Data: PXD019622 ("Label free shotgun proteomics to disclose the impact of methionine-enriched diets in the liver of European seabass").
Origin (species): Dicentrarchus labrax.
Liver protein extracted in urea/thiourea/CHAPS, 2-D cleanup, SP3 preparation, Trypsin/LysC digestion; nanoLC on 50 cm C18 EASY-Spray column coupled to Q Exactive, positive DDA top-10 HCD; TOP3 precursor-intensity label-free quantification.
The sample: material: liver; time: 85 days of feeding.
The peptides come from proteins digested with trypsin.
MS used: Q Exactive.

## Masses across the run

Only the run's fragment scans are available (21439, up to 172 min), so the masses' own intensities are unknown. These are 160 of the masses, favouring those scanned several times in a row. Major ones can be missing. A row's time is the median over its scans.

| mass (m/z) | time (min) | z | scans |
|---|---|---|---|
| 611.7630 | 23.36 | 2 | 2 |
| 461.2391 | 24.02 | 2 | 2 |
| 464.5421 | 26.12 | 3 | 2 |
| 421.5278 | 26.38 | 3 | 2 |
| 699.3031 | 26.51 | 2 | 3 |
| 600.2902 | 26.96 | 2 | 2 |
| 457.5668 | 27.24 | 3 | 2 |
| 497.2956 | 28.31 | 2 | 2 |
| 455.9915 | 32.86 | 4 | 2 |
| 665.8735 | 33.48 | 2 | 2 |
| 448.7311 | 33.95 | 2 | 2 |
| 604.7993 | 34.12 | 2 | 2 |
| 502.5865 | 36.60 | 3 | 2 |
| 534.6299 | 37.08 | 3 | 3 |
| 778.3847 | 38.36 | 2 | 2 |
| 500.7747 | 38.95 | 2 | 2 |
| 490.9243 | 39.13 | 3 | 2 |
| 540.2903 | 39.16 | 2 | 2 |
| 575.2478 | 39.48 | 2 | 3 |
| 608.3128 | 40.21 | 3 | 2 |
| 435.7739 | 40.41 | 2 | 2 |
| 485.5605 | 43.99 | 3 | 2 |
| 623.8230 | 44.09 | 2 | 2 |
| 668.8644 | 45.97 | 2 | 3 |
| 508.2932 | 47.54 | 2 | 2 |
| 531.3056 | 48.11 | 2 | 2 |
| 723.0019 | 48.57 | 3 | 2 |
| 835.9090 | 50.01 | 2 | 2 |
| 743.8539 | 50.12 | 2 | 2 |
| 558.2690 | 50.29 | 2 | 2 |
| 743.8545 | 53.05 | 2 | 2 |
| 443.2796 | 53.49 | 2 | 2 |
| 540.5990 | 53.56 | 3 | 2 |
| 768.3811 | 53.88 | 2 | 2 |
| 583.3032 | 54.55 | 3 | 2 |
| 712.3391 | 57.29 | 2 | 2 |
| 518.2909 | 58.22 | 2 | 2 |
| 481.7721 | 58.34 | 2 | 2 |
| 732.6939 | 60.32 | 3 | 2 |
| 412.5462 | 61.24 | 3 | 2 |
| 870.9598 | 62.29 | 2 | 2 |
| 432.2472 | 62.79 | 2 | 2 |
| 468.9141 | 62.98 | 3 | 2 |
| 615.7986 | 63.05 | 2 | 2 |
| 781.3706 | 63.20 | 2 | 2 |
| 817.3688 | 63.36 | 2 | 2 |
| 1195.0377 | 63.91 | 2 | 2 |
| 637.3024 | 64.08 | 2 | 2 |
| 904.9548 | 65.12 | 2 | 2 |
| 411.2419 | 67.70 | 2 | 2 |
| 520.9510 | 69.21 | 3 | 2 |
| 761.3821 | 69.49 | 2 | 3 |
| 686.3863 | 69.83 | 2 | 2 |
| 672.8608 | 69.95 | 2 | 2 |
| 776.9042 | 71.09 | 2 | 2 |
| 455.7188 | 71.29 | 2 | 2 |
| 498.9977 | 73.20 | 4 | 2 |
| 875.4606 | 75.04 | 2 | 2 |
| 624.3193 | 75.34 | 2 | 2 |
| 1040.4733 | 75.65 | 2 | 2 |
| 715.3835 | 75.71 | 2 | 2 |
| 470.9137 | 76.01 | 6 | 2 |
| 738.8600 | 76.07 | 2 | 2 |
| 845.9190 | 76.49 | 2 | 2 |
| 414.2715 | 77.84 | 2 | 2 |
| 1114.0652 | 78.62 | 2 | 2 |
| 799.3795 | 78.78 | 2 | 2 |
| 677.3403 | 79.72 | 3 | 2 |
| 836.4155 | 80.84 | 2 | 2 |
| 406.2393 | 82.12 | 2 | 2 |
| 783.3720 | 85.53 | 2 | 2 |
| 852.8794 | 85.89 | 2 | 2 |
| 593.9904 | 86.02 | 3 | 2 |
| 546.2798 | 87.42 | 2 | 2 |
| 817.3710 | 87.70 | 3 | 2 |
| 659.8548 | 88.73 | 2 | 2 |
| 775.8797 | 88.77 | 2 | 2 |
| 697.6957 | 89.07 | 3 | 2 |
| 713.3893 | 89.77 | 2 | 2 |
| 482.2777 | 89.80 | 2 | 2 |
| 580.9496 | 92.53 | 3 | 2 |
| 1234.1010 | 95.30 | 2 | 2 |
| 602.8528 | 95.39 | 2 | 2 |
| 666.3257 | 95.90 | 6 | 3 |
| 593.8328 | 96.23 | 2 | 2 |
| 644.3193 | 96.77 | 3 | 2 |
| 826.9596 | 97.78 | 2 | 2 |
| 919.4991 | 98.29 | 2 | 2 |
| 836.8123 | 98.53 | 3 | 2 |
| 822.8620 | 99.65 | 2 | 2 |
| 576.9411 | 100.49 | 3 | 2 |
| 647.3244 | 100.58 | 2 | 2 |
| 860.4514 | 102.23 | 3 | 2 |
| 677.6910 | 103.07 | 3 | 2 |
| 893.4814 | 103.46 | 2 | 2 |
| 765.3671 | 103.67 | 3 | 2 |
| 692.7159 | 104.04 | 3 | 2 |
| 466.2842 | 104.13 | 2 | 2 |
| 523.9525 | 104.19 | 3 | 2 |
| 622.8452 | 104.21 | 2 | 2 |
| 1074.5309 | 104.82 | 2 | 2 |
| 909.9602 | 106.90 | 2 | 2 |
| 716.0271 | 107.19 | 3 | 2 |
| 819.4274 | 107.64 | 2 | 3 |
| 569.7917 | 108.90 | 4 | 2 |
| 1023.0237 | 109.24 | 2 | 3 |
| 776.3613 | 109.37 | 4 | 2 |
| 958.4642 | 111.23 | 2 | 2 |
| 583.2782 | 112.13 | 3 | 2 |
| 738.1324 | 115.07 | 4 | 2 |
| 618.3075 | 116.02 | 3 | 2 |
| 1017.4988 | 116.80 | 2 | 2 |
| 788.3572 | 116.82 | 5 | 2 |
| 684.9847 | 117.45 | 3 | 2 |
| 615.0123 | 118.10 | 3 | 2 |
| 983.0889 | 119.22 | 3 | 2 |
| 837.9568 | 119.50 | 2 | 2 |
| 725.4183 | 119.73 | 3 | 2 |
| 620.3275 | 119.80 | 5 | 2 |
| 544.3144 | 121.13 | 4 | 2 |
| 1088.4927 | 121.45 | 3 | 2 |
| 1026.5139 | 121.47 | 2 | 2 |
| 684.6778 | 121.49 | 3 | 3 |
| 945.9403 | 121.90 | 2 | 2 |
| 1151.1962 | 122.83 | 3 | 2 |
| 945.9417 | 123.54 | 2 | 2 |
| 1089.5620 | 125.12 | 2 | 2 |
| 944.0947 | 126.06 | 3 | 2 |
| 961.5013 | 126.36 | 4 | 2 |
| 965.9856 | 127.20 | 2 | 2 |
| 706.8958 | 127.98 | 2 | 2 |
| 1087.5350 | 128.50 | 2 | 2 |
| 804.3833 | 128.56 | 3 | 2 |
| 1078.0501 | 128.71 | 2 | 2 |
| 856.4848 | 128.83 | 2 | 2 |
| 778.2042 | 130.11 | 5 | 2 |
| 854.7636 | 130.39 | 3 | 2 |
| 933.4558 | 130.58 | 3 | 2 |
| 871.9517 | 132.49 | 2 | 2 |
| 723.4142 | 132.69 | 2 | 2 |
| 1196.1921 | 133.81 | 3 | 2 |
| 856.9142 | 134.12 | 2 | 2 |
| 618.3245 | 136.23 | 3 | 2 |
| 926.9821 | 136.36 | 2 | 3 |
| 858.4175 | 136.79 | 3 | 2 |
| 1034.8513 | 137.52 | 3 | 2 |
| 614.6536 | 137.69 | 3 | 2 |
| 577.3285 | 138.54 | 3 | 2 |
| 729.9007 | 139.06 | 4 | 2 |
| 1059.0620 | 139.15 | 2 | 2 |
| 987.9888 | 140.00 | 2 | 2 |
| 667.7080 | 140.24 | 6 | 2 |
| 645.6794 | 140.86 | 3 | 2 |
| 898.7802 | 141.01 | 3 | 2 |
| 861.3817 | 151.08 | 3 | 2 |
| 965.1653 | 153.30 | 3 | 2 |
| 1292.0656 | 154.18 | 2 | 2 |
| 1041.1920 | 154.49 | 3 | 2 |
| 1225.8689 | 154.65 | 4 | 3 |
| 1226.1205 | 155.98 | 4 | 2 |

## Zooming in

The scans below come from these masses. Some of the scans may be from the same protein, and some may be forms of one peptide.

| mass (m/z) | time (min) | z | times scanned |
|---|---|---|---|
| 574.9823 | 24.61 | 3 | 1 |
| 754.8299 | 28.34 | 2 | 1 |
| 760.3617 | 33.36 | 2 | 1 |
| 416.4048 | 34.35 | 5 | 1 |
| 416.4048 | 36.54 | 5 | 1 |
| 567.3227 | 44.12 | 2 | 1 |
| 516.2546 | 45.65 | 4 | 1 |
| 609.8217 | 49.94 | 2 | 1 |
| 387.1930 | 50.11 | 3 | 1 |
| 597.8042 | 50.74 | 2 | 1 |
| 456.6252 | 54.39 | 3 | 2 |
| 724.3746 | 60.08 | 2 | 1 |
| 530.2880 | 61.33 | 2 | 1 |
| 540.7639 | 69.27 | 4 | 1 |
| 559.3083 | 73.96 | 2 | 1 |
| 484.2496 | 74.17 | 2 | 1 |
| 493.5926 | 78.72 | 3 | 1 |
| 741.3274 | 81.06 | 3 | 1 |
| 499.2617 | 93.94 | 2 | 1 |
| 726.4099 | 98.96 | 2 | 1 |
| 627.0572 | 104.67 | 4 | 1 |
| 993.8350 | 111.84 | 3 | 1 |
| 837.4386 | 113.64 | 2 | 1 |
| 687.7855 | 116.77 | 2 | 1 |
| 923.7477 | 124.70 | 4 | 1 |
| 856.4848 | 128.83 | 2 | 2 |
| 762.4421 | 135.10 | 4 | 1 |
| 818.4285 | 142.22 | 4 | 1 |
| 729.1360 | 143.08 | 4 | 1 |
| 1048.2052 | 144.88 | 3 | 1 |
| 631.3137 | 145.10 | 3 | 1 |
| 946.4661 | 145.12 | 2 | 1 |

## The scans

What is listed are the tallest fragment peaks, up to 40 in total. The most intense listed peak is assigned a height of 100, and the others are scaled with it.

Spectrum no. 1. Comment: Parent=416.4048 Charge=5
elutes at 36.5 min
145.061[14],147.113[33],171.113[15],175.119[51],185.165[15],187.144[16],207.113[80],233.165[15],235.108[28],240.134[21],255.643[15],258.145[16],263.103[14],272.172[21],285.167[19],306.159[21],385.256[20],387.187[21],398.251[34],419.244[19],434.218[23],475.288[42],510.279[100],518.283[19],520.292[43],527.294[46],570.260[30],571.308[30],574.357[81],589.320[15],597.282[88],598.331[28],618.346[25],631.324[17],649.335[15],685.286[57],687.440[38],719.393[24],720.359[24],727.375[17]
What each peak is:
y1 +R 175.119
y3++ +TH 207.113
y4 +P 510.279
y4++ 255.643
Possible peptides: {"LNAMYDHTM[Oxidation]YALKPTHR": "long shot", "LNAM[Oxidation]YDHTMYALKPTHR": "long shot"}
From: Flavin-containing monooxygenase (LOC127350568, A0A8C4DID8), if the peptide is right

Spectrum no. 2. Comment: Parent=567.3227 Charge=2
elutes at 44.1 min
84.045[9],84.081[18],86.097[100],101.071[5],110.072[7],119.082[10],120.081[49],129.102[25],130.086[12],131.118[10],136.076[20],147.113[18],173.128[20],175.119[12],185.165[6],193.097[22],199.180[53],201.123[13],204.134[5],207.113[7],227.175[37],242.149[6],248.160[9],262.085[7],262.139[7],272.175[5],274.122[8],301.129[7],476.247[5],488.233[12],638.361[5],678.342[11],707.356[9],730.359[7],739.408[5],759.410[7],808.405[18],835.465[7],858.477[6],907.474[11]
What each peak is:
y1 +K 147.113
y2 +G 204.134
y7 707.356
y8 +T 808.405
y9 +V 907.474
b2 +LL 227.175
y1-H2O 129.102
y1-NH3 130.086
a2 199.180
internal VT-CO 173.128
internal VT 201.123
immonium K-NH3 84.081
immonium L/I 86.097
Possible peptides: {"LLVTSDTTVGK": "near certain"}
From: poly(ADP-ribose) glycohydrolase (pargl, A0A8C4GI85)

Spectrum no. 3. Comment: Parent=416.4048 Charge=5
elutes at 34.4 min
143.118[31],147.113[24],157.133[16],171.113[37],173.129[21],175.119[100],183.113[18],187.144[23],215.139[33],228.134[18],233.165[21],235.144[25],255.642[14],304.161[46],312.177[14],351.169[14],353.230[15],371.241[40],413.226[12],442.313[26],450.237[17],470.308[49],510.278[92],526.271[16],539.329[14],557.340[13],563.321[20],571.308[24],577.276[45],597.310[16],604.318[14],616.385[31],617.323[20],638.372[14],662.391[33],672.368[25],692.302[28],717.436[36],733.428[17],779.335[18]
What each peak is:
y1 +R 175.119
y2 +H 312.177
y3 +T 413.226
y4 +P 510.278
y4++ 255.642
y5 +K 638.372
y10++ 617.323
b2 +LN 228.134
Possible peptides: {"LNAMYDHTM[Oxidation]YALKPTHR": "very likely", "LNAM[Oxidation]YDHTMYALKPTHR": "long shot"}
From: Flavin-containing monooxygenase (LOC127350568, A0A8C4DID8)

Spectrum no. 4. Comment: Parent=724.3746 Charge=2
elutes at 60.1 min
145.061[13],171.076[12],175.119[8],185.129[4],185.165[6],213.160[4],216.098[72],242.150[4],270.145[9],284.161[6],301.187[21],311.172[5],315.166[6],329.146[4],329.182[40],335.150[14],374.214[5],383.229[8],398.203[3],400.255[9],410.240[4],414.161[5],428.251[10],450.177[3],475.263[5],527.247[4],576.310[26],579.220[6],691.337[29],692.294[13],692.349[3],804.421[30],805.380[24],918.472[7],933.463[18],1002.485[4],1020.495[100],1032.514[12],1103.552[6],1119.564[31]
What each peak is:
y1 +R 175.119
y4 +GAA 374.214
y5 +T 475.263
y6 +T 576.310
y7 +D 691.337
y8 +I 804.421
y9 +E 933.463
y10 +S 1020.495
y11 +V 1119.564
b2 +SG 145.061
b3 +A 216.098
b4 +L 329.182
b5 +V 428.251
y10-H2O 1002.485
b4-H2O 311.172
b5-H2O 410.240
a4 301.187
a5 400.255
internal AL 185.129
internal LV-CO 185.165
internal LV 213.160
internal GAL 242.150
Possible peptides: {"SGALVSEIDTTGAAR": "near certain"}
From: Peroxisomal membrane protein 2 (pxmp2, A0A8P4G534)
Probably mixed in: ASSTANIILEDC[Carbamidomethyl]R (2+), giving y2 335.150, y3 450.177, y4 579.220, y7 918.472, y8 1032.514, y9 1103.552

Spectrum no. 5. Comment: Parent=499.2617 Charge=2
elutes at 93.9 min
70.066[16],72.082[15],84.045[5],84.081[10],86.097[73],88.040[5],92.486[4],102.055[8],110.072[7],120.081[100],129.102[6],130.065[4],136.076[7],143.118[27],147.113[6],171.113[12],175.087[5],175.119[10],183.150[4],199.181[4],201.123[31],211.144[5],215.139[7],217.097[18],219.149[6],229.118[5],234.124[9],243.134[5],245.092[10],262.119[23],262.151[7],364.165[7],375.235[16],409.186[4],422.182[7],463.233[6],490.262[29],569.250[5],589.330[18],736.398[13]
What each peak is:
y1 +R 175.119
y2 +S 262.151
y3 +L 375.235
y4 +D 490.262
y5 +V 589.330
y6 +F 736.398
b2 +FN 262.119
b3 +F 409.186
b2-NH3 245.092
a2 234.124
internal LS 201.123
internal DL 229.118
immonium V 72.082
immonium L/I 86.097
immonium D 88.040
immonium F 120.081
Possible peptides: {"FNFVDLSR": "very likely"}
From: dipeptidyl-peptidase IV (LOC127365535, A0A8C4F4K7)

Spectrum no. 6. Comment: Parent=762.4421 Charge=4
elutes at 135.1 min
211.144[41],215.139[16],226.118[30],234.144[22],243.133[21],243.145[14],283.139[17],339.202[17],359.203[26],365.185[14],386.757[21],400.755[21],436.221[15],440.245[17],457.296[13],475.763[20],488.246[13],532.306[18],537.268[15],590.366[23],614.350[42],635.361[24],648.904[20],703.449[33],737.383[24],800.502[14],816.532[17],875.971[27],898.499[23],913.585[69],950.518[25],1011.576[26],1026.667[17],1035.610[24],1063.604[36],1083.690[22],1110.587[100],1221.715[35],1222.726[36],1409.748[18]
What each peak is:
y2 +SK 234.144
y3 +M 365.185
y4 +A 436.221
y5 +T 537.268
y7 +SL 737.383
y10 +PYL 1110.587
y13 +GNK 1409.748
y16++ +LEV 875.971
b2 +LP 211.144
b6 590.366
b7 +L 703.449
b8 +P 800.502
b8++ 400.755
b9 +L 913.585
b9++ 457.296
b10 +I 1026.667
b11 +G 1083.690
b13++ +NV 648.904
internal LT 215.139
internal LE 243.133
internal NK 243.145
Possible peptides: {"LPGPKPLPLIGNVLEVGNKPYLSLTAMSK": "near certain"}
From: Cytochrome P450 1A1 (cyp1a1, P79716)

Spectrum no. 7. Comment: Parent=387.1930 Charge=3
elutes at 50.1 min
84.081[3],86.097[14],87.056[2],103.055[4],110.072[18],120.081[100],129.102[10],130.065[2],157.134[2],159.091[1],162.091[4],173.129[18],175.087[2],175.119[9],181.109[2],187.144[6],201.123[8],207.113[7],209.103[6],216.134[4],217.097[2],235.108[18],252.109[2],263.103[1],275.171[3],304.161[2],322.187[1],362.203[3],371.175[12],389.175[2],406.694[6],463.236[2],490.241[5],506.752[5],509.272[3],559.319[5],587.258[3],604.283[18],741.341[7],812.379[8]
What each peak is:
y1 +R 175.119
y2 +E 304.161
y3 +W 490.241
y4 +N 604.283
y5 +H 741.341
y5++ 371.175
y6 +A 812.379
y6++ 406.694
y7++ +L 463.236
y8++ +S 506.752
b2 +FS 235.108
y4-NH3 587.258
b2-H2O 217.097
a2 207.113
internal SL-CO 173.129
internal AH-CO 181.109
internal SL 201.123
internal AH 209.103
internal HN 252.109
internal LAH 322.187
immonium L/I 86.097
immonium N 87.056
immonium H 110.072
immonium F 120.081
immonium W 159.091
Possible peptides: {"FSLAHNWER": "near certain"}
From: a variant or close relative of UDP-glucuronosyltransferase (A0A8C4DCV4)

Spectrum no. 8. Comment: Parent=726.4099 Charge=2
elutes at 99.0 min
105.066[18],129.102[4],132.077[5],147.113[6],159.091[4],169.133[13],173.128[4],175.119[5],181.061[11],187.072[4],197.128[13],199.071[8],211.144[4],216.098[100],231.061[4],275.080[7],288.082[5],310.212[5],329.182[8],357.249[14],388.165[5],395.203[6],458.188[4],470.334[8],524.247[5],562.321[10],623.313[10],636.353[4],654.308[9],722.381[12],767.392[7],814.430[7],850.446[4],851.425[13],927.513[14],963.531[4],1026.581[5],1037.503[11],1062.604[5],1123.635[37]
What each peak is:
y1 +K 147.113
y3 +PL 357.249
y4 +L 470.334
y7 +NDD 814.430
y8 +I 927.513
y9 +V 1026.581
y10 +P 1123.635
y10++ 562.321
b2 +SQ 216.098
b3 +I 329.182
y1-H2O 129.102
b2-NH3 199.071
internal PV-CO 169.133
internal PV 197.128
internal IP 211.144
internal DD 231.061
internal IPV 310.212
internal INDD 458.188
internal PVINDD 654.308
Possible peptides: {"SQIPVINDDLPLK": "near certain"}
From: Flavin-containing monooxygenase (LOC127350568, A0A8C4DID8)

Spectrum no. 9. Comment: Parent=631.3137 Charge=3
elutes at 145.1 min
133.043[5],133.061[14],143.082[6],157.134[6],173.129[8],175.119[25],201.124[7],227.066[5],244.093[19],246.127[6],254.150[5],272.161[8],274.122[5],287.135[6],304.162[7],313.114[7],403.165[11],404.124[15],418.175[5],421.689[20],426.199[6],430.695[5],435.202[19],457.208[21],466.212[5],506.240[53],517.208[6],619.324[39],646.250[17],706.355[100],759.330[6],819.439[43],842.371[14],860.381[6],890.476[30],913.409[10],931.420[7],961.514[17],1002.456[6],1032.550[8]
What each peak is:
y1 +R 175.119
y2 +E 304.162
y3 +M 435.202
y4 +A 506.240
y5 +L 619.324
y6 +S 706.355
y7 +L 819.439
y8 +A 890.476
y9 +A 961.514
y10 +A 1032.550
b2 +DQ 244.093
b3 +C[Carbamidomethyl] 404.124
b4 +L 517.208
b5 +E 646.250
b6 +L 759.330
b7 +T 860.381
b8 +A 931.420
b9 +A 1002.456
y2-NH3 287.135
y3-NH3 418.175
b2-NH3 227.066
b7-H2O 842.371
b8-H2O 913.409
internal AA 143.082
internal LS-CO 173.129
internal LS 201.124
internal C[Carbamidomethyl]L-CO 246.127
internal ALS-H2O 254.150
internal ALS 272.161
internal C[Carbamidomethyl]L 274.122
internal C[Carbamidomethyl]LE 403.165
immonium C(cam) 133.043
Possible peptides: {"DQC[Carbamidomethyl]LELTAAALSLAMER": "near certain"}
From: Proteasome subunit beta (A0A8P4KCH3)

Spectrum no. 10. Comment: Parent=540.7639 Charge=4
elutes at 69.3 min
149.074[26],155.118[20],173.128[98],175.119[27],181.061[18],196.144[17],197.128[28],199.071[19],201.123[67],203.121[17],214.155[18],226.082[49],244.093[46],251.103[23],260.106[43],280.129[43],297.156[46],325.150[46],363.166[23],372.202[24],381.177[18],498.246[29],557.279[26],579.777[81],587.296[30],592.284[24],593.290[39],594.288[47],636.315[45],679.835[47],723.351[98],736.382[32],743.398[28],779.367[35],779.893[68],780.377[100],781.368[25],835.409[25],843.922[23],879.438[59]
What each peak is:
y1 +R 175.119
y5 587.296
y6 +R 743.398
y6++ 372.202
y8++ +HD 498.246
y9++ +Y 579.777
y10++ +I 636.315
y11++ +S 679.835
y12++ +S 723.351
y13++ +L 779.893
y14++ +Q 843.922
b2 +EN 244.093
y14-NH3++ 835.409
b2-H2O 226.082
b3-H2O 325.150
internal LS-CO 173.128
internal LS 201.123
internal MQ 260.106
Possible peptides: {"ENVMQLSSIYHDRPMSPR": "near certain"}
From: UDP-glucuronosyltransferase (A0A8C4DCV4)

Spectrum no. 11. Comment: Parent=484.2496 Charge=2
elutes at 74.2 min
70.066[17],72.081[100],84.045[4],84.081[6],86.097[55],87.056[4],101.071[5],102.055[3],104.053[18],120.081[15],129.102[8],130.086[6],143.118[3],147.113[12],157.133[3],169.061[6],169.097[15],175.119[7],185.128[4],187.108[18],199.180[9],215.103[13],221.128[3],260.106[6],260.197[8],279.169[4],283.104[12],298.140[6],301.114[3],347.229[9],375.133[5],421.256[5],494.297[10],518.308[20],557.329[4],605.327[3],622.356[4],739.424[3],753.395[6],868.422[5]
What each peak is:
y1 +K 147.113
y2 +L 260.197
y3 +S 347.229
y4 +F 494.297
y5 +Q 622.356
y6 +M 753.395
y7 +D 868.422
b2 +VD 215.103
y1-H2O 129.102
y1-NH3 130.086
y5-NH3 605.327
a2 187.108
internal MQ 260.106
internal DMQ 375.133
immonium V 72.081
immonium Q-NH3 84.045
immonium K-NH3 84.081
immonium L/I 86.097
immonium Q 101.071
immonium M 104.053
immonium F 120.081
Possible peptides: {"VDMQFSLK": "near certain"}
From: a variant or close relative of UDP-glucuronosyltransferase (A0A8C4DCV4)

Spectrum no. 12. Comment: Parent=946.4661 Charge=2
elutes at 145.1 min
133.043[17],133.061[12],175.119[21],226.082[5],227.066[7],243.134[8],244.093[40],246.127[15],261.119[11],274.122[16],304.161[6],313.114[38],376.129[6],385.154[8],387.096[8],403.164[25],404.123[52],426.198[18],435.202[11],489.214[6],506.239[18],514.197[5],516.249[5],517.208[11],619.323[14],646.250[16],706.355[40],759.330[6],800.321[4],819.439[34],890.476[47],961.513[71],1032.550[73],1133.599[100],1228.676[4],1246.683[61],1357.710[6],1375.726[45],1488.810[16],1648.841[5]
The same neutral mass as scan 9, in a different charge state and at about the same time. Shared peaks include that scan's y3, y4, y5, y6, y7, y8, y9 and y10.
What each peak is:
y1 +R 175.119
y2 +E 304.161
y3 +M 435.202
y4 +A 506.239
y5 +L 619.323
y6 +S 706.355
y7 +L 819.439
y8 +A 890.476
y9 +A 961.513
y10 +A 1032.550
y11 +T 1133.599
y12 +L 1246.683
y13 +E 1375.726
y14 +L 1488.810
y15 +C[Carbamidomethyl] 1648.841
b2 +DQ 244.093
b3 +C[Carbamidomethyl] 404.123
b4 +L 517.208
b5 +E 646.250
b6 +L 759.330
y4-NH3 489.214
y12-H2O 1228.676
y13-H2O 1357.710
b2-H2O 226.082
b2-NH3 227.066
b3-NH3 387.096
a3 376.129
internal LE 243.134
internal C[Carbamidomethyl]L-CO 246.127
internal C[Carbamidomethyl]L 274.122
internal C[Carbamidomethyl]LE-H2O 385.154
internal C[Carbamidomethyl]LE 403.164
internal C[Carbamidomethyl]LEL 516.249
immonium C(cam) 133.043
Possible peptides: {"DQC[Carbamidomethyl]LELTAAALSLAMER": "near certain"}
From: Proteasome subunit beta (A0A8P4KCH3)

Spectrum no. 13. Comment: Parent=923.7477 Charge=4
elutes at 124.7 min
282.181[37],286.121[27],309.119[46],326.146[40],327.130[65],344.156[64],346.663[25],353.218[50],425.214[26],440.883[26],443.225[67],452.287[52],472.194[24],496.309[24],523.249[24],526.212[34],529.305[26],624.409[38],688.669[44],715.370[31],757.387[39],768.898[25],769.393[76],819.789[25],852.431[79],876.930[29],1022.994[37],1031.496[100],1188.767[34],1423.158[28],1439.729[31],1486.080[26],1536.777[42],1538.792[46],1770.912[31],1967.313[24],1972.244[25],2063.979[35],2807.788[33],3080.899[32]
What each peak is:
y5 529.305
y7 +GE 715.370
y8 +H 852.431
y13 1439.729
y14 +P 1536.777
y14++ 768.898
y16++ +ES 876.930
y19++ +PPD 1031.496
b3 +QSQ 344.156
b4 +V 443.225
b3-H2O 326.146
b3-NH3 327.130
b4-H2O 425.214
b5-NH3 523.249
internal PLA 282.181
internal PLAA 353.218
internal PLAAV 452.287
internal PLATL 496.309
internal PPDES 526.212
Possible peptides: {"QSQVPLAAVIKPLATLPPDESPPYLVDHGESGPIR": "very likely"}
From: Protein transport protein Sec24C (sec24c, A0A8C4IK23)

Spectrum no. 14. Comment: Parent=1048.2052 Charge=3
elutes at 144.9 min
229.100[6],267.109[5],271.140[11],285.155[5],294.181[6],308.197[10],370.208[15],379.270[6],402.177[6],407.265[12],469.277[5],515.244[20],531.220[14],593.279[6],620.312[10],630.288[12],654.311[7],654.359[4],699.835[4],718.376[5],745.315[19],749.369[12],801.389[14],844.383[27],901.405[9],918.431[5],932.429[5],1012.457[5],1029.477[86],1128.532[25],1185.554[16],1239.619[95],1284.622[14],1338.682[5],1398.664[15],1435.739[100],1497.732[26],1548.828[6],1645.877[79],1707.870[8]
What each peak is:
y7 801.389
y8 +M 932.429
y11 +PLP 1239.619
y11++ 620.312
y12 +V 1338.682
y13 +P 1435.739
y13++ 718.376
y14 +I 1548.828
y15 +P 1645.877
b3 +YTH 402.177
b4 +E 531.220
b5 +V 630.288
b6 +D 745.315
b7 +V 844.383
b8 +G 901.405
b10 +QV 1128.532
b11 +G 1185.554
b11++ 593.279
b12 +V 1284.622
b13 +N 1398.664
b13++ 699.835
b14 +V 1497.732
b14++ 749.369
b16 +PI 1707.870
y9-NH3 1012.457
internal PM 229.100
internal HE 267.109
internal GVN 271.140
internal VGQ 285.155
internal PVP 294.181
internal PIP 308.197
internal VGVN 370.208
internal VPIP 407.265
Possible peptides: {"YTHEVDVGQVGVNVPIPVPLPMFSFTGSR": "near certain"}
From: Methylmalonate-semialdehyde/malonate-semialdehyde dehydrogenase [acylating], mitochondrial (A0A8C4EXU7)

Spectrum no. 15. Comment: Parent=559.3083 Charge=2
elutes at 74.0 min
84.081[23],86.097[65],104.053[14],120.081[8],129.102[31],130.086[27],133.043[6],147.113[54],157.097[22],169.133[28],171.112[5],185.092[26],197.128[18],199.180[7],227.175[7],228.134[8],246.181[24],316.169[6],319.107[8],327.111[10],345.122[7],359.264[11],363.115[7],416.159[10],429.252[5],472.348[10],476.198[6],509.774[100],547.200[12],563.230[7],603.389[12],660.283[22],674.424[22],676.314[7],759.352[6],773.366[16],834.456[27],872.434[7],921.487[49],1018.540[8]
What each peak is:
y1 +K 147.113
y2 +V 246.181
y3 +L 359.264
y4 +L 472.348
y5 +M 603.389
y6 +A 674.424
y7 +C[Carbamidomethyl] 834.456
y8 +S 921.487
y9 +P 1018.540
y9++ 509.774
b2 +VP 197.128
b7 759.352
b8 +L 872.434
y1-H2O 129.102
y1-NH3 130.086
a2 169.133
internal PS-CO 157.097
internal PS 185.092
internal LL-CO 199.180
internal LL 227.175
internal AML 316.169
internal SC[Carbamidomethyl]A 319.107
internal PSC[Carbamidomethyl]-H2O 327.111
internal PSC[Carbamidomethyl] 345.122
internal C[Carbamidomethyl]AM 363.115
internal PSC[Carbamidomethyl]A 416.159
internal AMLL 429.252
internal C[Carbamidomethyl]AML 476.198
internal PSC[Carbamidomethyl]AM 547.200
internal PSC[Carbamidomethyl]AML 660.283
immonium K-NH3 84.081
immonium L/I 86.097
immonium M 104.053
immonium C(cam) 133.043
Possible peptides: {"VPSC[Carbamidomethyl]AMLLVK": "near certain"}
From: Methylmalonate-semialdehyde/malonate-semialdehyde dehydrogenase [acylating], mitochondrial (A0A8C4EXU7)

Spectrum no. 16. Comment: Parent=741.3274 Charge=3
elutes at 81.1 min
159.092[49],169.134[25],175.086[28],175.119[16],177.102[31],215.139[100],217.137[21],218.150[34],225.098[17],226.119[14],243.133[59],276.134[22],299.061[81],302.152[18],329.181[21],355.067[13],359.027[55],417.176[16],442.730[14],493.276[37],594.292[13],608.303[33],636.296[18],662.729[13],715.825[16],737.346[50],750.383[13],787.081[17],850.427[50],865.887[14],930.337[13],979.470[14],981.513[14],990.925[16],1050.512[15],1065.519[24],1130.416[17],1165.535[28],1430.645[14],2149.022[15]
What each peak is:
y2 +AK 218.150
y4 +FQ 493.276
y5 +D 608.303
y6 +E 737.346
y7 +L 850.427
y8 +E 979.470
y9 +A 1050.512
y10 +D 1165.535
y12 +HQ 1430.645
y12++ 715.825
b2 +IE 243.133
y3-NH3 329.181
a2 215.139
internal SH 225.098
internal FQ 276.134
immonium W 159.092
Possible peptides: {"IEWM[Oxidation]ESHQDAELEDFQAK": "near certain"}
From: Endoplasmic reticulum chaperone BIP (hspa5, A0A8C4DJ82)

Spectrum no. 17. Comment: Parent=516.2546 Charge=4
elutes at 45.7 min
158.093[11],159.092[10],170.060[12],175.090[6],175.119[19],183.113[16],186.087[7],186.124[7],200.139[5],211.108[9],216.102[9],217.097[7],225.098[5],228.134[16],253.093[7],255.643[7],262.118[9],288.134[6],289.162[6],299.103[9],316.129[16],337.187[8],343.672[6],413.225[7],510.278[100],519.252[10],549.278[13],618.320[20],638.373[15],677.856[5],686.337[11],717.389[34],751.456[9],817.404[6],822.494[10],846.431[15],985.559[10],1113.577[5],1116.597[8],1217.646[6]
Relative to scan 3, the neutral mass is about 16.00 Da lighter. Recurring here: that scan's b2, y1, y3, y4, y4++ and y5.
What each peak is:
y1 +R 175.119
y3 +TH 413.225
y4 +P 510.278
y4++ 255.643
y5 +K 638.373
y6 +L 751.456
y7 +A 822.494
y8 +Y 985.559
y9 +M 1116.597
y10 +T 1217.646
y11++ +H 677.856
b2 +LN 228.134
y1-NH3 158.093
b2-NH3 211.108
a2 200.139
internal NA 186.087
internal DH-CO 225.098
internal DH 253.093
Possible peptides: {"LNAMYDHTMYALKPTHR": "near certain"}
From: Flavin-containing monooxygenase (LOC127350568, A0A8C4DID8)
Probably mixed in: WEVVTENR (2+), giving y2 289.162, b2 316.129, y4 519.252, y5 618.320, y6 717.389, y7 846.431

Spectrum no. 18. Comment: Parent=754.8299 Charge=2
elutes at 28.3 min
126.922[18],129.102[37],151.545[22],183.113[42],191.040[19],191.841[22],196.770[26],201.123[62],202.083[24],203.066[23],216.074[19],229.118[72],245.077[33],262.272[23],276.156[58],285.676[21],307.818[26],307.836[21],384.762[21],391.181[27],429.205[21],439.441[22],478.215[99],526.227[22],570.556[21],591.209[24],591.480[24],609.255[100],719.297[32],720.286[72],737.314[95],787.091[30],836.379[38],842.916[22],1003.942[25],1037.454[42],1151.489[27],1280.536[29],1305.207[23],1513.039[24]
What each peak is:
y2 +EK 276.156
y3 +D 391.181
y4 +S 478.215
y5 +M 609.255
y6 +Q 737.314
y7 +V 836.379
y9 +SN 1037.454
y10 +N 1151.489
y11 +E 1280.536
b2 +LD 229.118
y1-H2O 129.102
y6-H2O 719.297
y6-NH3 720.286
a2 201.123
internal NS 202.083
internal SD 203.066
internal DE 245.077
internal SNVQ 429.205
Possible peptides: {"LDENSNVQMSDEK": "near certain"}
From: a variant or close relative of Cytochrome P450 1A1 (cyp1a1, P79716)

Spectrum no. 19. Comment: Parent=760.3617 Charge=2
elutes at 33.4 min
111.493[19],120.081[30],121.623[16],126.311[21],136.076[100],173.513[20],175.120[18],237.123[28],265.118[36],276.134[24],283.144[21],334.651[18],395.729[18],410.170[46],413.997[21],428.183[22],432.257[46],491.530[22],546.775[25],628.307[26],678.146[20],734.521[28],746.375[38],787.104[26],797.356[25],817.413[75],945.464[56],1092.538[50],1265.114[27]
What each peak is:
y1 +R 175.120
y3 +KE 432.257
y6 +QAD 746.375
y7 +A 817.413
y8 +Q 945.464
y9 +F 1092.538
y9++ 546.775
y10++ +Y 628.307
b2 +YT 265.118
b3 +Y 428.183
b3-H2O 410.170
a2 237.123
internal FQ 276.134
immonium F 120.081
immonium Y 136.076
Possible peptides: {"YTYFQAQADKER": "near certain"}
From: Protein transport protein Sec24C (sec24c, A0A8C4IK23)

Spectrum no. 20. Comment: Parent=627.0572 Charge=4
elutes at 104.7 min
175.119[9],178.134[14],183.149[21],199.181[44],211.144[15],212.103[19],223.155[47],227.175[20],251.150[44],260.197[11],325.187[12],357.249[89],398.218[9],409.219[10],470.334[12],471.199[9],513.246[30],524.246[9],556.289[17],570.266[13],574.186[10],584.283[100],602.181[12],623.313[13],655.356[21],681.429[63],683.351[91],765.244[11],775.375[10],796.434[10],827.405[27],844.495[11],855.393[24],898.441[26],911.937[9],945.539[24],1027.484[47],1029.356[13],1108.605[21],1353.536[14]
What each peak is:
y2 +LK 260.197
y3 +P 357.249
y4 +L 470.334
y6 +PN 681.429
y7 +Y 844.495
y8 +T 945.539
y9 +Y 1108.605
y13++ 775.375
y14++ +C[Carbamidomethyl] 855.393
y15++ +I 911.937
b2 +HI 251.150
b3 +F 398.218
b4 +D 513.246
b5 +A 584.283
b6 +V 683.351
b7 +I 796.434
a2 223.155
a5 556.289
a6 655.356
internal LP-CO 183.149
internal LP 211.144
internal PN 212.103
internal PNL 325.187
Possible peptides: {"HIFDAVIC[Carbamidomethyl]C[Carbamidomethyl]SGHYTYPNLPLK": "near certain"}
From: Flavin-containing monooxygenase (LOC127350568, A0A8C4DID8)

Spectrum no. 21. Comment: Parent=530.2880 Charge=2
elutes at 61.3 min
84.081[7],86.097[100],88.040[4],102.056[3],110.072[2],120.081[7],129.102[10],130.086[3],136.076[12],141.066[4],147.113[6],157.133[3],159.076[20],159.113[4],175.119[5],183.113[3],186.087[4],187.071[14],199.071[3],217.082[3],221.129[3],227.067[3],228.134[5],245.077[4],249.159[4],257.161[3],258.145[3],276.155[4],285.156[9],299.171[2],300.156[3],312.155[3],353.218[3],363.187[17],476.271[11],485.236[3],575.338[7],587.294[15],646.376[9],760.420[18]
What each peak is:
y1 +K 147.113
y2 +E 276.155
y3 +S 363.187
y4 +I 476.271
y5 +V 575.338
y6 +A 646.376
y7 +N 760.420
b2 +DA 187.071
b3 +I 300.156
b5 +NA 485.236
y1-H2O 129.102
y1-NH3 130.086
y2-H2O 258.145
a1 88.040
a2 159.076
internal NA 186.087
internal SE-H2O 199.071
internal SE 217.082
internal IN 228.134
internal NAV 285.156
internal AIN 299.171
immonium K-NH3 84.081
immonium L/I 86.097
immonium E 102.056
Possible peptides: {"DAINAVISEK": "near certain"}
From: UDP-glucuronosyltransferase (A0A8C4DCV4)

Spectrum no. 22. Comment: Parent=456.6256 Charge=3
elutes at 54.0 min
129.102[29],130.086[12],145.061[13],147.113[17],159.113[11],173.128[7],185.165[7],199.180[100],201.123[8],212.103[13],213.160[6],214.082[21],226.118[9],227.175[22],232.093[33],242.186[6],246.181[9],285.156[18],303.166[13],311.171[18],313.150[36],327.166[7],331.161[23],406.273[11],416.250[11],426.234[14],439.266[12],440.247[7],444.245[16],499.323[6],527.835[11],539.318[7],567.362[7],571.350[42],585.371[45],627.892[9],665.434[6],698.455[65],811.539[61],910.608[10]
What each peak is:
y1 +K 147.113
y2 +V 246.181
y5 +KPN 585.371
y6 +L 698.455
y7 +I 811.539
y7++ 406.273
y8 +V 910.608
y9++ +S 499.323
y10++ +G 527.835
y11++ +S 571.350
y12++ +L 627.892
b2 +IL 227.175
y1-H2O 129.102
y1-NH3 130.086
y4-H2O 439.266
b5-H2O 440.247
b6-H2O 539.318
a2 199.180
internal SG 145.061
internal LS-CO 173.128
internal VI-CO 185.165
internal LS 201.123
internal PN 212.103
internal VI 213.160
internal SGS-H2O 214.082
internal SGS 232.093
internal LK 242.186
internal PNV 311.171
internal SGSV 331.161
Possible peptides: {"ILSGSVILKPNVK": "near certain"}
From: Flavin-containing monooxygenase (LOC127350568, A0A8C4DID8)

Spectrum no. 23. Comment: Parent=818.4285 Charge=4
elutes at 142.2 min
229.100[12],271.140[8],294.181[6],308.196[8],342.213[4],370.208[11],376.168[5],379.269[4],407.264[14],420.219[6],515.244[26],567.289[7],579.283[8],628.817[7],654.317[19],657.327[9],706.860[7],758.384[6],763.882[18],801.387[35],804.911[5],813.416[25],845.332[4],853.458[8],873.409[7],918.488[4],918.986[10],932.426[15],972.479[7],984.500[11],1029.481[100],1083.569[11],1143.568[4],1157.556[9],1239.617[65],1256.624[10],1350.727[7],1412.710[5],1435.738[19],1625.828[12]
Against scan 14, the neutral mass is about 128.09 Da heavier. Shared peaks include scan 14's y7, y8, y11 and y13. Shifted by that mass, divided by the ion's charge: scan 14's b5 to 758.384 (b6 here), b6 to 873.409 (b7 here), b7 to 972.479 (b8 here), b10 to 1256.624 (b11 here), b11++ to 657.327 (b12++ here).
What each peak is:
y4 420.219
y5 +F 567.289
y6 +S 654.317
y7 +F 801.387
y8 +M 932.426
y11 +PLP 1239.617
y13 +PV 1435.738
b6 758.384
b7 +D 873.409
b8 +V 972.479
b10 +GQ 1157.556
b10++ 579.283
b11 +V 1256.624
b11++ 628.817
b12++ +G 657.327
b13 +V 1412.710
b13++ 706.860
b14++ +N 763.882
b15 +V 1625.828
b15++ 813.416
b17++ +PI 918.488
b15-NH3++ 804.911
internal PM 229.100
internal GVN 271.140
internal PVP 294.181
internal PIP 308.196
internal VGVN 370.208
internal PMF 376.168
internal VPIP 407.264
Possible peptides: {"KYTHEVDVGQVGVNVPIPVPLPMFSFTGSR": "near certain"}
From: Methylmalonate-semialdehyde/malonate-semialdehyde dehydrogenase [acylating], mitochondrial (A0A8C4EXU7)

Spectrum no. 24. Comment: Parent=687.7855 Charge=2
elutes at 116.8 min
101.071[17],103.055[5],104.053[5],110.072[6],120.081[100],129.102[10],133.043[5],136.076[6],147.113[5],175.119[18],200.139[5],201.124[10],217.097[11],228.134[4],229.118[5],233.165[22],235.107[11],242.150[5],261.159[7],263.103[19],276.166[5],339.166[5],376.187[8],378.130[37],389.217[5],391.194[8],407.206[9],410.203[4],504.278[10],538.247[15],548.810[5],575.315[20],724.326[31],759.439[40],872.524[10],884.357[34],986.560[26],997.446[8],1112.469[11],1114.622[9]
What each peak is:
y1 +R 175.119
y2 +T 276.166
y3 +M 407.206
y4 +M 538.247
y5 +W 724.326
y6 +C[Carbamidomethyl] 884.357
y7 +L 997.446
y8 +D 1112.469
b2 +FD 263.103
b3 +D 378.130
a2 235.107
internal DL-CO 201.124
internal DL 229.118
immonium M 104.053
immonium F 120.081
immonium C(cam) 133.043
Possible peptides: {"FDDLC[Carbamidomethyl]WMMTR": "near certain"}
From: PH domain-containing protein (def6c, A0A8P4GMD6)
Probably mixed in: FLQNLALALSER (2+), giving b2 261.159, b3 389.217, y3 391.194, y4 504.278, y5 575.315, y7 759.439, y8 872.524, y9 986.560, y10 1114.622

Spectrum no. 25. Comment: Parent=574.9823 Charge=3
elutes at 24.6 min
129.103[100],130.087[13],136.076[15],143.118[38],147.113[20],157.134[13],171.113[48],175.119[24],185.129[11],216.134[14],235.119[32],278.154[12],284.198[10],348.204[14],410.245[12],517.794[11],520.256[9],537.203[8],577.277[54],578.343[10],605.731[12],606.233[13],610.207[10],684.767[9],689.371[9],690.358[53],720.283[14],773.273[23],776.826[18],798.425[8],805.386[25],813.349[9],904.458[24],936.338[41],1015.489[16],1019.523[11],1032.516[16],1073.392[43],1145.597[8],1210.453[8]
What each peak is:
y1 +K 147.113
y2 +M 278.154
y5 +GGQ 520.256
y6 +G 577.277
y7 +I 690.358
y8 +D 805.386
y9 +V 904.458
y10 +Q 1032.516
y11 +I 1145.597
b2 +KS 216.134
b5 +KPH 578.343
b7++ +IQ 410.245
y1-H2O 129.103
y1-NH3 130.087
y10-NH3 1015.489
internal PHI 348.204
Possible peptides: {"KSKPHIQVDIGGGQMK": "near certain"}
From: Endoplasmic reticulum chaperone BIP (hspa5, A0A8C4DJ82)

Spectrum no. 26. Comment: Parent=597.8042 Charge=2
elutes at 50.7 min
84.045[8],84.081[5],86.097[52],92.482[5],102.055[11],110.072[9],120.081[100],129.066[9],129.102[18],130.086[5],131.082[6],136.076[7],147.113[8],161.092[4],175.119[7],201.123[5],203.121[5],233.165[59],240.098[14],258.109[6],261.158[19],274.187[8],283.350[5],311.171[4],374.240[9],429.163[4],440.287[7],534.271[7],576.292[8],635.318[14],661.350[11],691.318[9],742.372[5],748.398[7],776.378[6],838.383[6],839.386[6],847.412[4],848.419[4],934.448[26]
What each peak is:
y1 +K 147.113
y3 +LN 374.240
y6 +GTE 661.350
y7 +D 776.378
y8 +A 847.412
b2 +FL 261.158
b9 934.448
y1-H2O 129.102
y1-NH3 130.086
a2 233.165
internal LS 201.123
immonium E-H2O 84.045
immonium K-NH3 84.081
immonium L/I 86.097
immonium E 102.055
immonium F 120.081
y8 isotope 848.419
Possible peptides: {"FLSADGTELNK": "near certain"}
From: Cytochrome P450 1A1 (cyp1a1, P79716)

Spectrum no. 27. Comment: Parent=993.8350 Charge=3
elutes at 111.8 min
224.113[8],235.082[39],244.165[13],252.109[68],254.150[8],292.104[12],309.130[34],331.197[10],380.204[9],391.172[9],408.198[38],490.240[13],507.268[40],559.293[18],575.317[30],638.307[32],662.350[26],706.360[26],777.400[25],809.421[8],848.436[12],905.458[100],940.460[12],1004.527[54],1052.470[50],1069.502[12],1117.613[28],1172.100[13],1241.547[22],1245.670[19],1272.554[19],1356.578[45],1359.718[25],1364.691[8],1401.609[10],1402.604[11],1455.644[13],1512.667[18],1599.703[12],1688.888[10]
What each peak is:
y6 559.293
y7 +F 706.360
y8 +A 777.400
y9 +A 848.436
y10 +G 905.458
y11 +V 1004.527
y12 +L 1117.613
y13 +Q 1245.670
y14 +N 1359.718
y27++ 1364.691
b2 +NH 252.109
b3 +G 309.130
b4 +V 408.198
b5 +V 507.268
b6 +M 638.307
b2-NH3 235.082
b3-NH3 292.104
b4-NH3 391.172
b5-NH3 490.240
a2 224.113
a4 380.204
Possible peptides: {"NHGVVMPDANKENTINQLVGAAFGAAGQR": "toss-up", "NHGVVMPDANKENTLNQLVGAAFGAAGQR": "toss-up"}
From: Methylmalonate-semialdehyde/malonate-semialdehyde dehydrogenase [acylating], mitochondrial (A0A8C4EXU7)

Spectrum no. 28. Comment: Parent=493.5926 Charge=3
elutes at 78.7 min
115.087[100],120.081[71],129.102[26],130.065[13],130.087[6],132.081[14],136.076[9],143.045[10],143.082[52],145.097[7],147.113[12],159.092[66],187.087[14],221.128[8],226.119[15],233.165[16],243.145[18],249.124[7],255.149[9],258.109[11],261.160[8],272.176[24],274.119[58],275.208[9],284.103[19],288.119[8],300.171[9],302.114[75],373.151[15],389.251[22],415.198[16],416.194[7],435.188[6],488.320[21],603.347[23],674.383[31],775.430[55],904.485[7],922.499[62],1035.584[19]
What each peak is: no assignments
Possible peptides: no peptide assigned

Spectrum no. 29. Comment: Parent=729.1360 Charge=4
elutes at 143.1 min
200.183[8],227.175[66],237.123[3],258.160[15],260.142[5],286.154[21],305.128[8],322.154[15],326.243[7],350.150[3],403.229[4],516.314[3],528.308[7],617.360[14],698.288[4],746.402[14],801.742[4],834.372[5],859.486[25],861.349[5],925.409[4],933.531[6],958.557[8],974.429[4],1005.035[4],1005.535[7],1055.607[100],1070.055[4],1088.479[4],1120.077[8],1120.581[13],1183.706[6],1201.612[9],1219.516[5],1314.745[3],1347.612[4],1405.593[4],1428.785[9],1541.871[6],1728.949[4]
What each peak is:
y3 +IDR 403.229
y4 +L 516.314
y5 +T 617.360
y6 +E 746.402
y7 +L 859.486
y8 +V 958.557
y9 +P 1055.607
y9++ 528.308
y10 +K 1183.706
y11 +M 1314.745
y12 +N 1428.785
y13 +I 1541.871
y17++ 1005.035
y19++ +TE 1120.077
y20++ +Y 1201.612
b2 +IL 227.175
b3 +V 326.243
internal VW-CO 258.160
internal MK 260.142
internal VW 286.154
internal WY-CO 322.154
internal WY 350.150
y17++ isotope 1005.535
y19++ isotope 1120.581
Possible peptides: {"ILVWYTEGSHWINMKPVLETLIDR": "near certain"}
From: UDP-glucuronosyltransferase (A0A8C4DCV4)

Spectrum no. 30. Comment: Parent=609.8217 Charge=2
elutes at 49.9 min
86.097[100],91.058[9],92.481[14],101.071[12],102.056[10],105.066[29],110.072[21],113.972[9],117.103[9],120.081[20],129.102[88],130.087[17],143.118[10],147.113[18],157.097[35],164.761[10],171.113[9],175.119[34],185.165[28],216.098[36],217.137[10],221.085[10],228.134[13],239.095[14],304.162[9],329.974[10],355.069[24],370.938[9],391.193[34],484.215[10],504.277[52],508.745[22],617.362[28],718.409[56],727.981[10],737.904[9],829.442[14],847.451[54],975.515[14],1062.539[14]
What each peak is:
y1 +R 175.119
y2 +E 304.162
y3 +S 391.193
y4 +L 504.277
y5 +L 617.362
y6 +T 718.409
y7 +E 847.451
y8 +Q 975.515
y9 +S 1062.539
b2 +GV 157.097
y7-H2O 829.442
a2 129.102
internal SQ 216.098
immonium L/I 86.097
immonium Q 101.071
immonium E 102.056
Possible peptides: {"GVSQETLLSER": "near certain"}
From: PH domain-containing protein (def6c, A0A8P4GMD6)

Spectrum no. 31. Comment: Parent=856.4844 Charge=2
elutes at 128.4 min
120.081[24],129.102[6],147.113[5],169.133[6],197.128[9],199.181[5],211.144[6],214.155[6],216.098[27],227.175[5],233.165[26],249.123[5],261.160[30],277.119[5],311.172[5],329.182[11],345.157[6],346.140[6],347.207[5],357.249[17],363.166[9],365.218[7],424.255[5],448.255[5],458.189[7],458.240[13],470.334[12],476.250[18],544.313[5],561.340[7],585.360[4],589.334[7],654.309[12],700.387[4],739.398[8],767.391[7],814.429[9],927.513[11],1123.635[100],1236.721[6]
Relative to scan 8, the neutral mass is about 260.15 Da heavier. Recurring here: scan 8's y1, y3, y4, y7, y8 and y10. Shifted by that mass: scan 8's b2 to 476.250 (b4 here), b3 to 589.334 (b5 here).
What each peak is:
y1 +K 147.113
y3 +PL 357.249
y4 +L 470.334
y5 +D 585.360
y6 +D 700.387
y7 +N 814.429
y8 +I 927.513
y10 +PV 1123.635
y11 +I 1236.721
b2 +LF 261.160
b4 +SQ 476.250
b5 +I 589.334
y1-H2O 129.102
b4-H2O 458.240
a2 233.165
a4 448.255
a5 561.340
internal PV-CO 169.133
internal PV 197.128
internal IP 211.144
internal SQ 216.098
internal SQI-H2O 311.172
internal SQI 329.182
internal FSQ-H2O 345.157
internal FSQ 363.166
internal PVIN 424.255
internal INDD 458.189
internal PVINDD 654.309
immonium F 120.081
Possible peptides: {"LFSQIPVINDDLPLK": "near certain"}
From: Flavin-containing monooxygenase (LOC127350568, A0A8C4DID8)

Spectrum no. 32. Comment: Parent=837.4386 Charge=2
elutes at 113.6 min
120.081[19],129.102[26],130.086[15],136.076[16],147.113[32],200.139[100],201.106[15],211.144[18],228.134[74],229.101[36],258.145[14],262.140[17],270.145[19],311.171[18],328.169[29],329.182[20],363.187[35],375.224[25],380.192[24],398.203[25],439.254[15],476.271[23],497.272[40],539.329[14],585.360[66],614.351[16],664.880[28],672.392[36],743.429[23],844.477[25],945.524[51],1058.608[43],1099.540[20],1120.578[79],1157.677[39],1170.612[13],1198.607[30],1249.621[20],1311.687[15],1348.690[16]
Against scan 21, this peptide measures about 614.30 Da heavier. Shared peaks include scan 21's y1, y3 and y4. Shifted by that mass: that scan's b5 to 1099.540 (b10 here).
What each peak is:
y1 +K 147.113
y3 +SE 363.187
y4 +I 476.271
y12++ 664.880
b10 1099.540
b11 +V 1198.607
b12 +I 1311.687
y1-H2O 129.102
y1-NH3 130.086
y2-H2O 258.145
a11 1170.612
Possible peptides: {"TEDLRDAINAVISEK": "very likely"}
From: UDP-glucuronosyltransferase (A0A8C4DCV4)
Probably mixed in: NITSVVLTTASPIIDK (2+), giving b2 228.134, y2 262.140, b3 329.182, y3 375.224, y5 585.360, b6 614.351, y6 672.392, y7 743.429, y8 844.477, y9 945.524, y10 1058.608, y11 1157.677

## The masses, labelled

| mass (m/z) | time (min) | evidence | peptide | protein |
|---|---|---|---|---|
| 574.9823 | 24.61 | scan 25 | KSKPHIQVDIGGGQMK | hspa5 |
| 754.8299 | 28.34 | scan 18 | LDENSNVQMSDEK | a variant or close relative of cyp1a1 |
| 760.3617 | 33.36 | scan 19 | YTYFQAQADKER | sec24c |
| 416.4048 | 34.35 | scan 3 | LNAMYDHTM[Oxidation]YALKPTHR (site uncertain) | Flavin-containing monooxygenase (A0A8C4DID8) |
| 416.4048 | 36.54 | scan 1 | LNAMYDHTM[Oxidation]YALKPTHR (only a guess) | Flavin-containing monooxygenase (A0A8C4DID8), if the peptide is right |
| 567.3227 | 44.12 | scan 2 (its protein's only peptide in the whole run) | LLVTSDTTVGK | pargl (rests on one peptide) |
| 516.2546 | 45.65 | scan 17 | LNAMYDHTMYALKPTHR | Flavin-containing monooxygenase (A0A8C4DID8) |
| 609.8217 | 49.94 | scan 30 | GVSQETLLSER | def6c |
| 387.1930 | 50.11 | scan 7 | FSLAHNWER | a variant or close relative of UDP-glucuronosyltransferase (A0A8C4DCV4) |
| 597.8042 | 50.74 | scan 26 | FLSADGTELNK | cyp1a1 |
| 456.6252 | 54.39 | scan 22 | ILSGSVILKPNVK | Flavin-containing monooxygenase (A0A8C4DID8) |
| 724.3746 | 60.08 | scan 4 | SGALVSEIDTTGAAR | pxmp2 |
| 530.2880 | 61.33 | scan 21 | DAINAVISEK | UDP-glucuronosyltransferase (A0A8C4DCV4) |
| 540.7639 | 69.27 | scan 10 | ENVMQLSSIYHDRPMSPR | UDP-glucuronosyltransferase (A0A8C4DCV4) |
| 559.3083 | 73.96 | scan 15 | VPSC[Carbamidomethyl]AMLLVK | Methylmalonate-semialdehyde/malonate-semialdehyde dehydrogenase [acylating], mitochondrial (A0A8C4EXU7) |
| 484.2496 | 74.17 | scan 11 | VDMQFSLK | a variant or close relative of UDP-glucuronosyltransferase (A0A8C4DCV4) |
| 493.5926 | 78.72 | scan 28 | unknown | - |
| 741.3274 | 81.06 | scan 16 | IEWM[Oxidation]ESHQDAELEDFQAK | hspa5 |
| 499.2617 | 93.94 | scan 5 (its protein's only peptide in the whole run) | FNFVDLSR | dipeptidyl-peptidase IV (A0A8C4F4K7) (rests on one peptide) |
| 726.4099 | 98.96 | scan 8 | SQIPVINDDLPLK | Flavin-containing monooxygenase (A0A8C4DID8) |
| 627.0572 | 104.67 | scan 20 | HIFDAVIC[Carbamidomethyl]C[Carbamidomethyl]SGHYTYPNLPLK | Flavin-containing monooxygenase (A0A8C4DID8) |
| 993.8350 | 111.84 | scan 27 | NHGVVMPDANKENTINQLVGAAFGAAGQR (I or L uncertain) | Methylmalonate-semialdehyde/malonate-semialdehyde dehydrogenase [acylating], mitochondrial (A0A8C4EXU7) |
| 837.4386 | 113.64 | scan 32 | TEDLRDAINAVISEK | UDP-glucuronosyltransferase (A0A8C4DCV4) |
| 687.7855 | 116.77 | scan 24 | FDDLC[Carbamidomethyl]WMMTR | def6c |
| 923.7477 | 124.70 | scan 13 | QSQVPLAAVIKPLATLPPDESPPYLVDHGESGPIR | sec24c |
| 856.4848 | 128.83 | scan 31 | LFSQIPVINDDLPLK | Flavin-containing monooxygenase (A0A8C4DID8) |
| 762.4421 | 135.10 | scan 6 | LPGPKPLPLIGNVLEVGNKPYLSLTAMSK | cyp1a1 |
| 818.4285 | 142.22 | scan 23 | KYTHEVDVGQVGVNVPIPVPLPMFSFTGSR | Methylmalonate-semialdehyde/malonate-semialdehyde dehydrogenase [acylating], mitochondrial (A0A8C4EXU7) |
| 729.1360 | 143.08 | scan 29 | ILVWYTEGSHWINMKPVLETLIDR | UDP-glucuronosyltransferase (A0A8C4DCV4) |
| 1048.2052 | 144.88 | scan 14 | YTHEVDVGQVGVNVPIPVPLPMFSFTGSR | Methylmalonate-semialdehyde/malonate-semialdehyde dehydrogenase [acylating], mitochondrial (A0A8C4EXU7) |
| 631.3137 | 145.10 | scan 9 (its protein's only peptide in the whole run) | DQC[Carbamidomethyl]LELTAAALSLAMER | Proteasome subunit beta (A0A8P4KCH3) (rests on one peptide) |
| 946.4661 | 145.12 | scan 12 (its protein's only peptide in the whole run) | DQC[Carbamidomethyl]LELTAAALSLAMER | Proteasome subunit beta (A0A8P4KCH3) (rests on one peptide) |

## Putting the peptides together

- Scans 3, 8, 17, 20, 22 and 31: 5 peptides of Flavin-containing monooxygenase (LOC127350568, A0A8C4DID8). These scans cover residues 139-159 and 261-305 of its 553 residues. Scan 1 may belong here too.
- Scans 6, 18 and 26: 3 peptides of Cytochrome P450 1A1 (cyp1a1, P79716) or of its close relatives.
- Scans 7, 10, 11, 21, 29 and 32: 6 peptides of UDP-glucuronosyltransferase (A0A8C4DCV4) or of its close relatives.
- Scans 13 and 19: 2 peptides of Protein transport protein Sec24C (sec24c, A0A8C4IK23). These scans cover residues 574-608 and 907-918 of its 1276 residues.
- Scans 14, 15, 23 and 27: 4 peptides of Methylmalonate-semialdehyde/malonate-semialdehyde dehydrogenase [acylating], mitochondrial (A0A8C4EXU7). These scans cover residues 210-219, 284-312 and 455-484 of its 531 residues.
- Scans 16 and 25: 2 peptides of Endoplasmic reticulum chaperone BIP (hspa5, A0A8C4DJ82). These scans cover residues 124-139 and 603-620 of its 657 residues.
- Scans 24 and 30: 2 peptides of PH domain-containing protein (def6c, A0A8P4GMD6). These scans cover residues 90-99 and 105-115 of its 637 residues.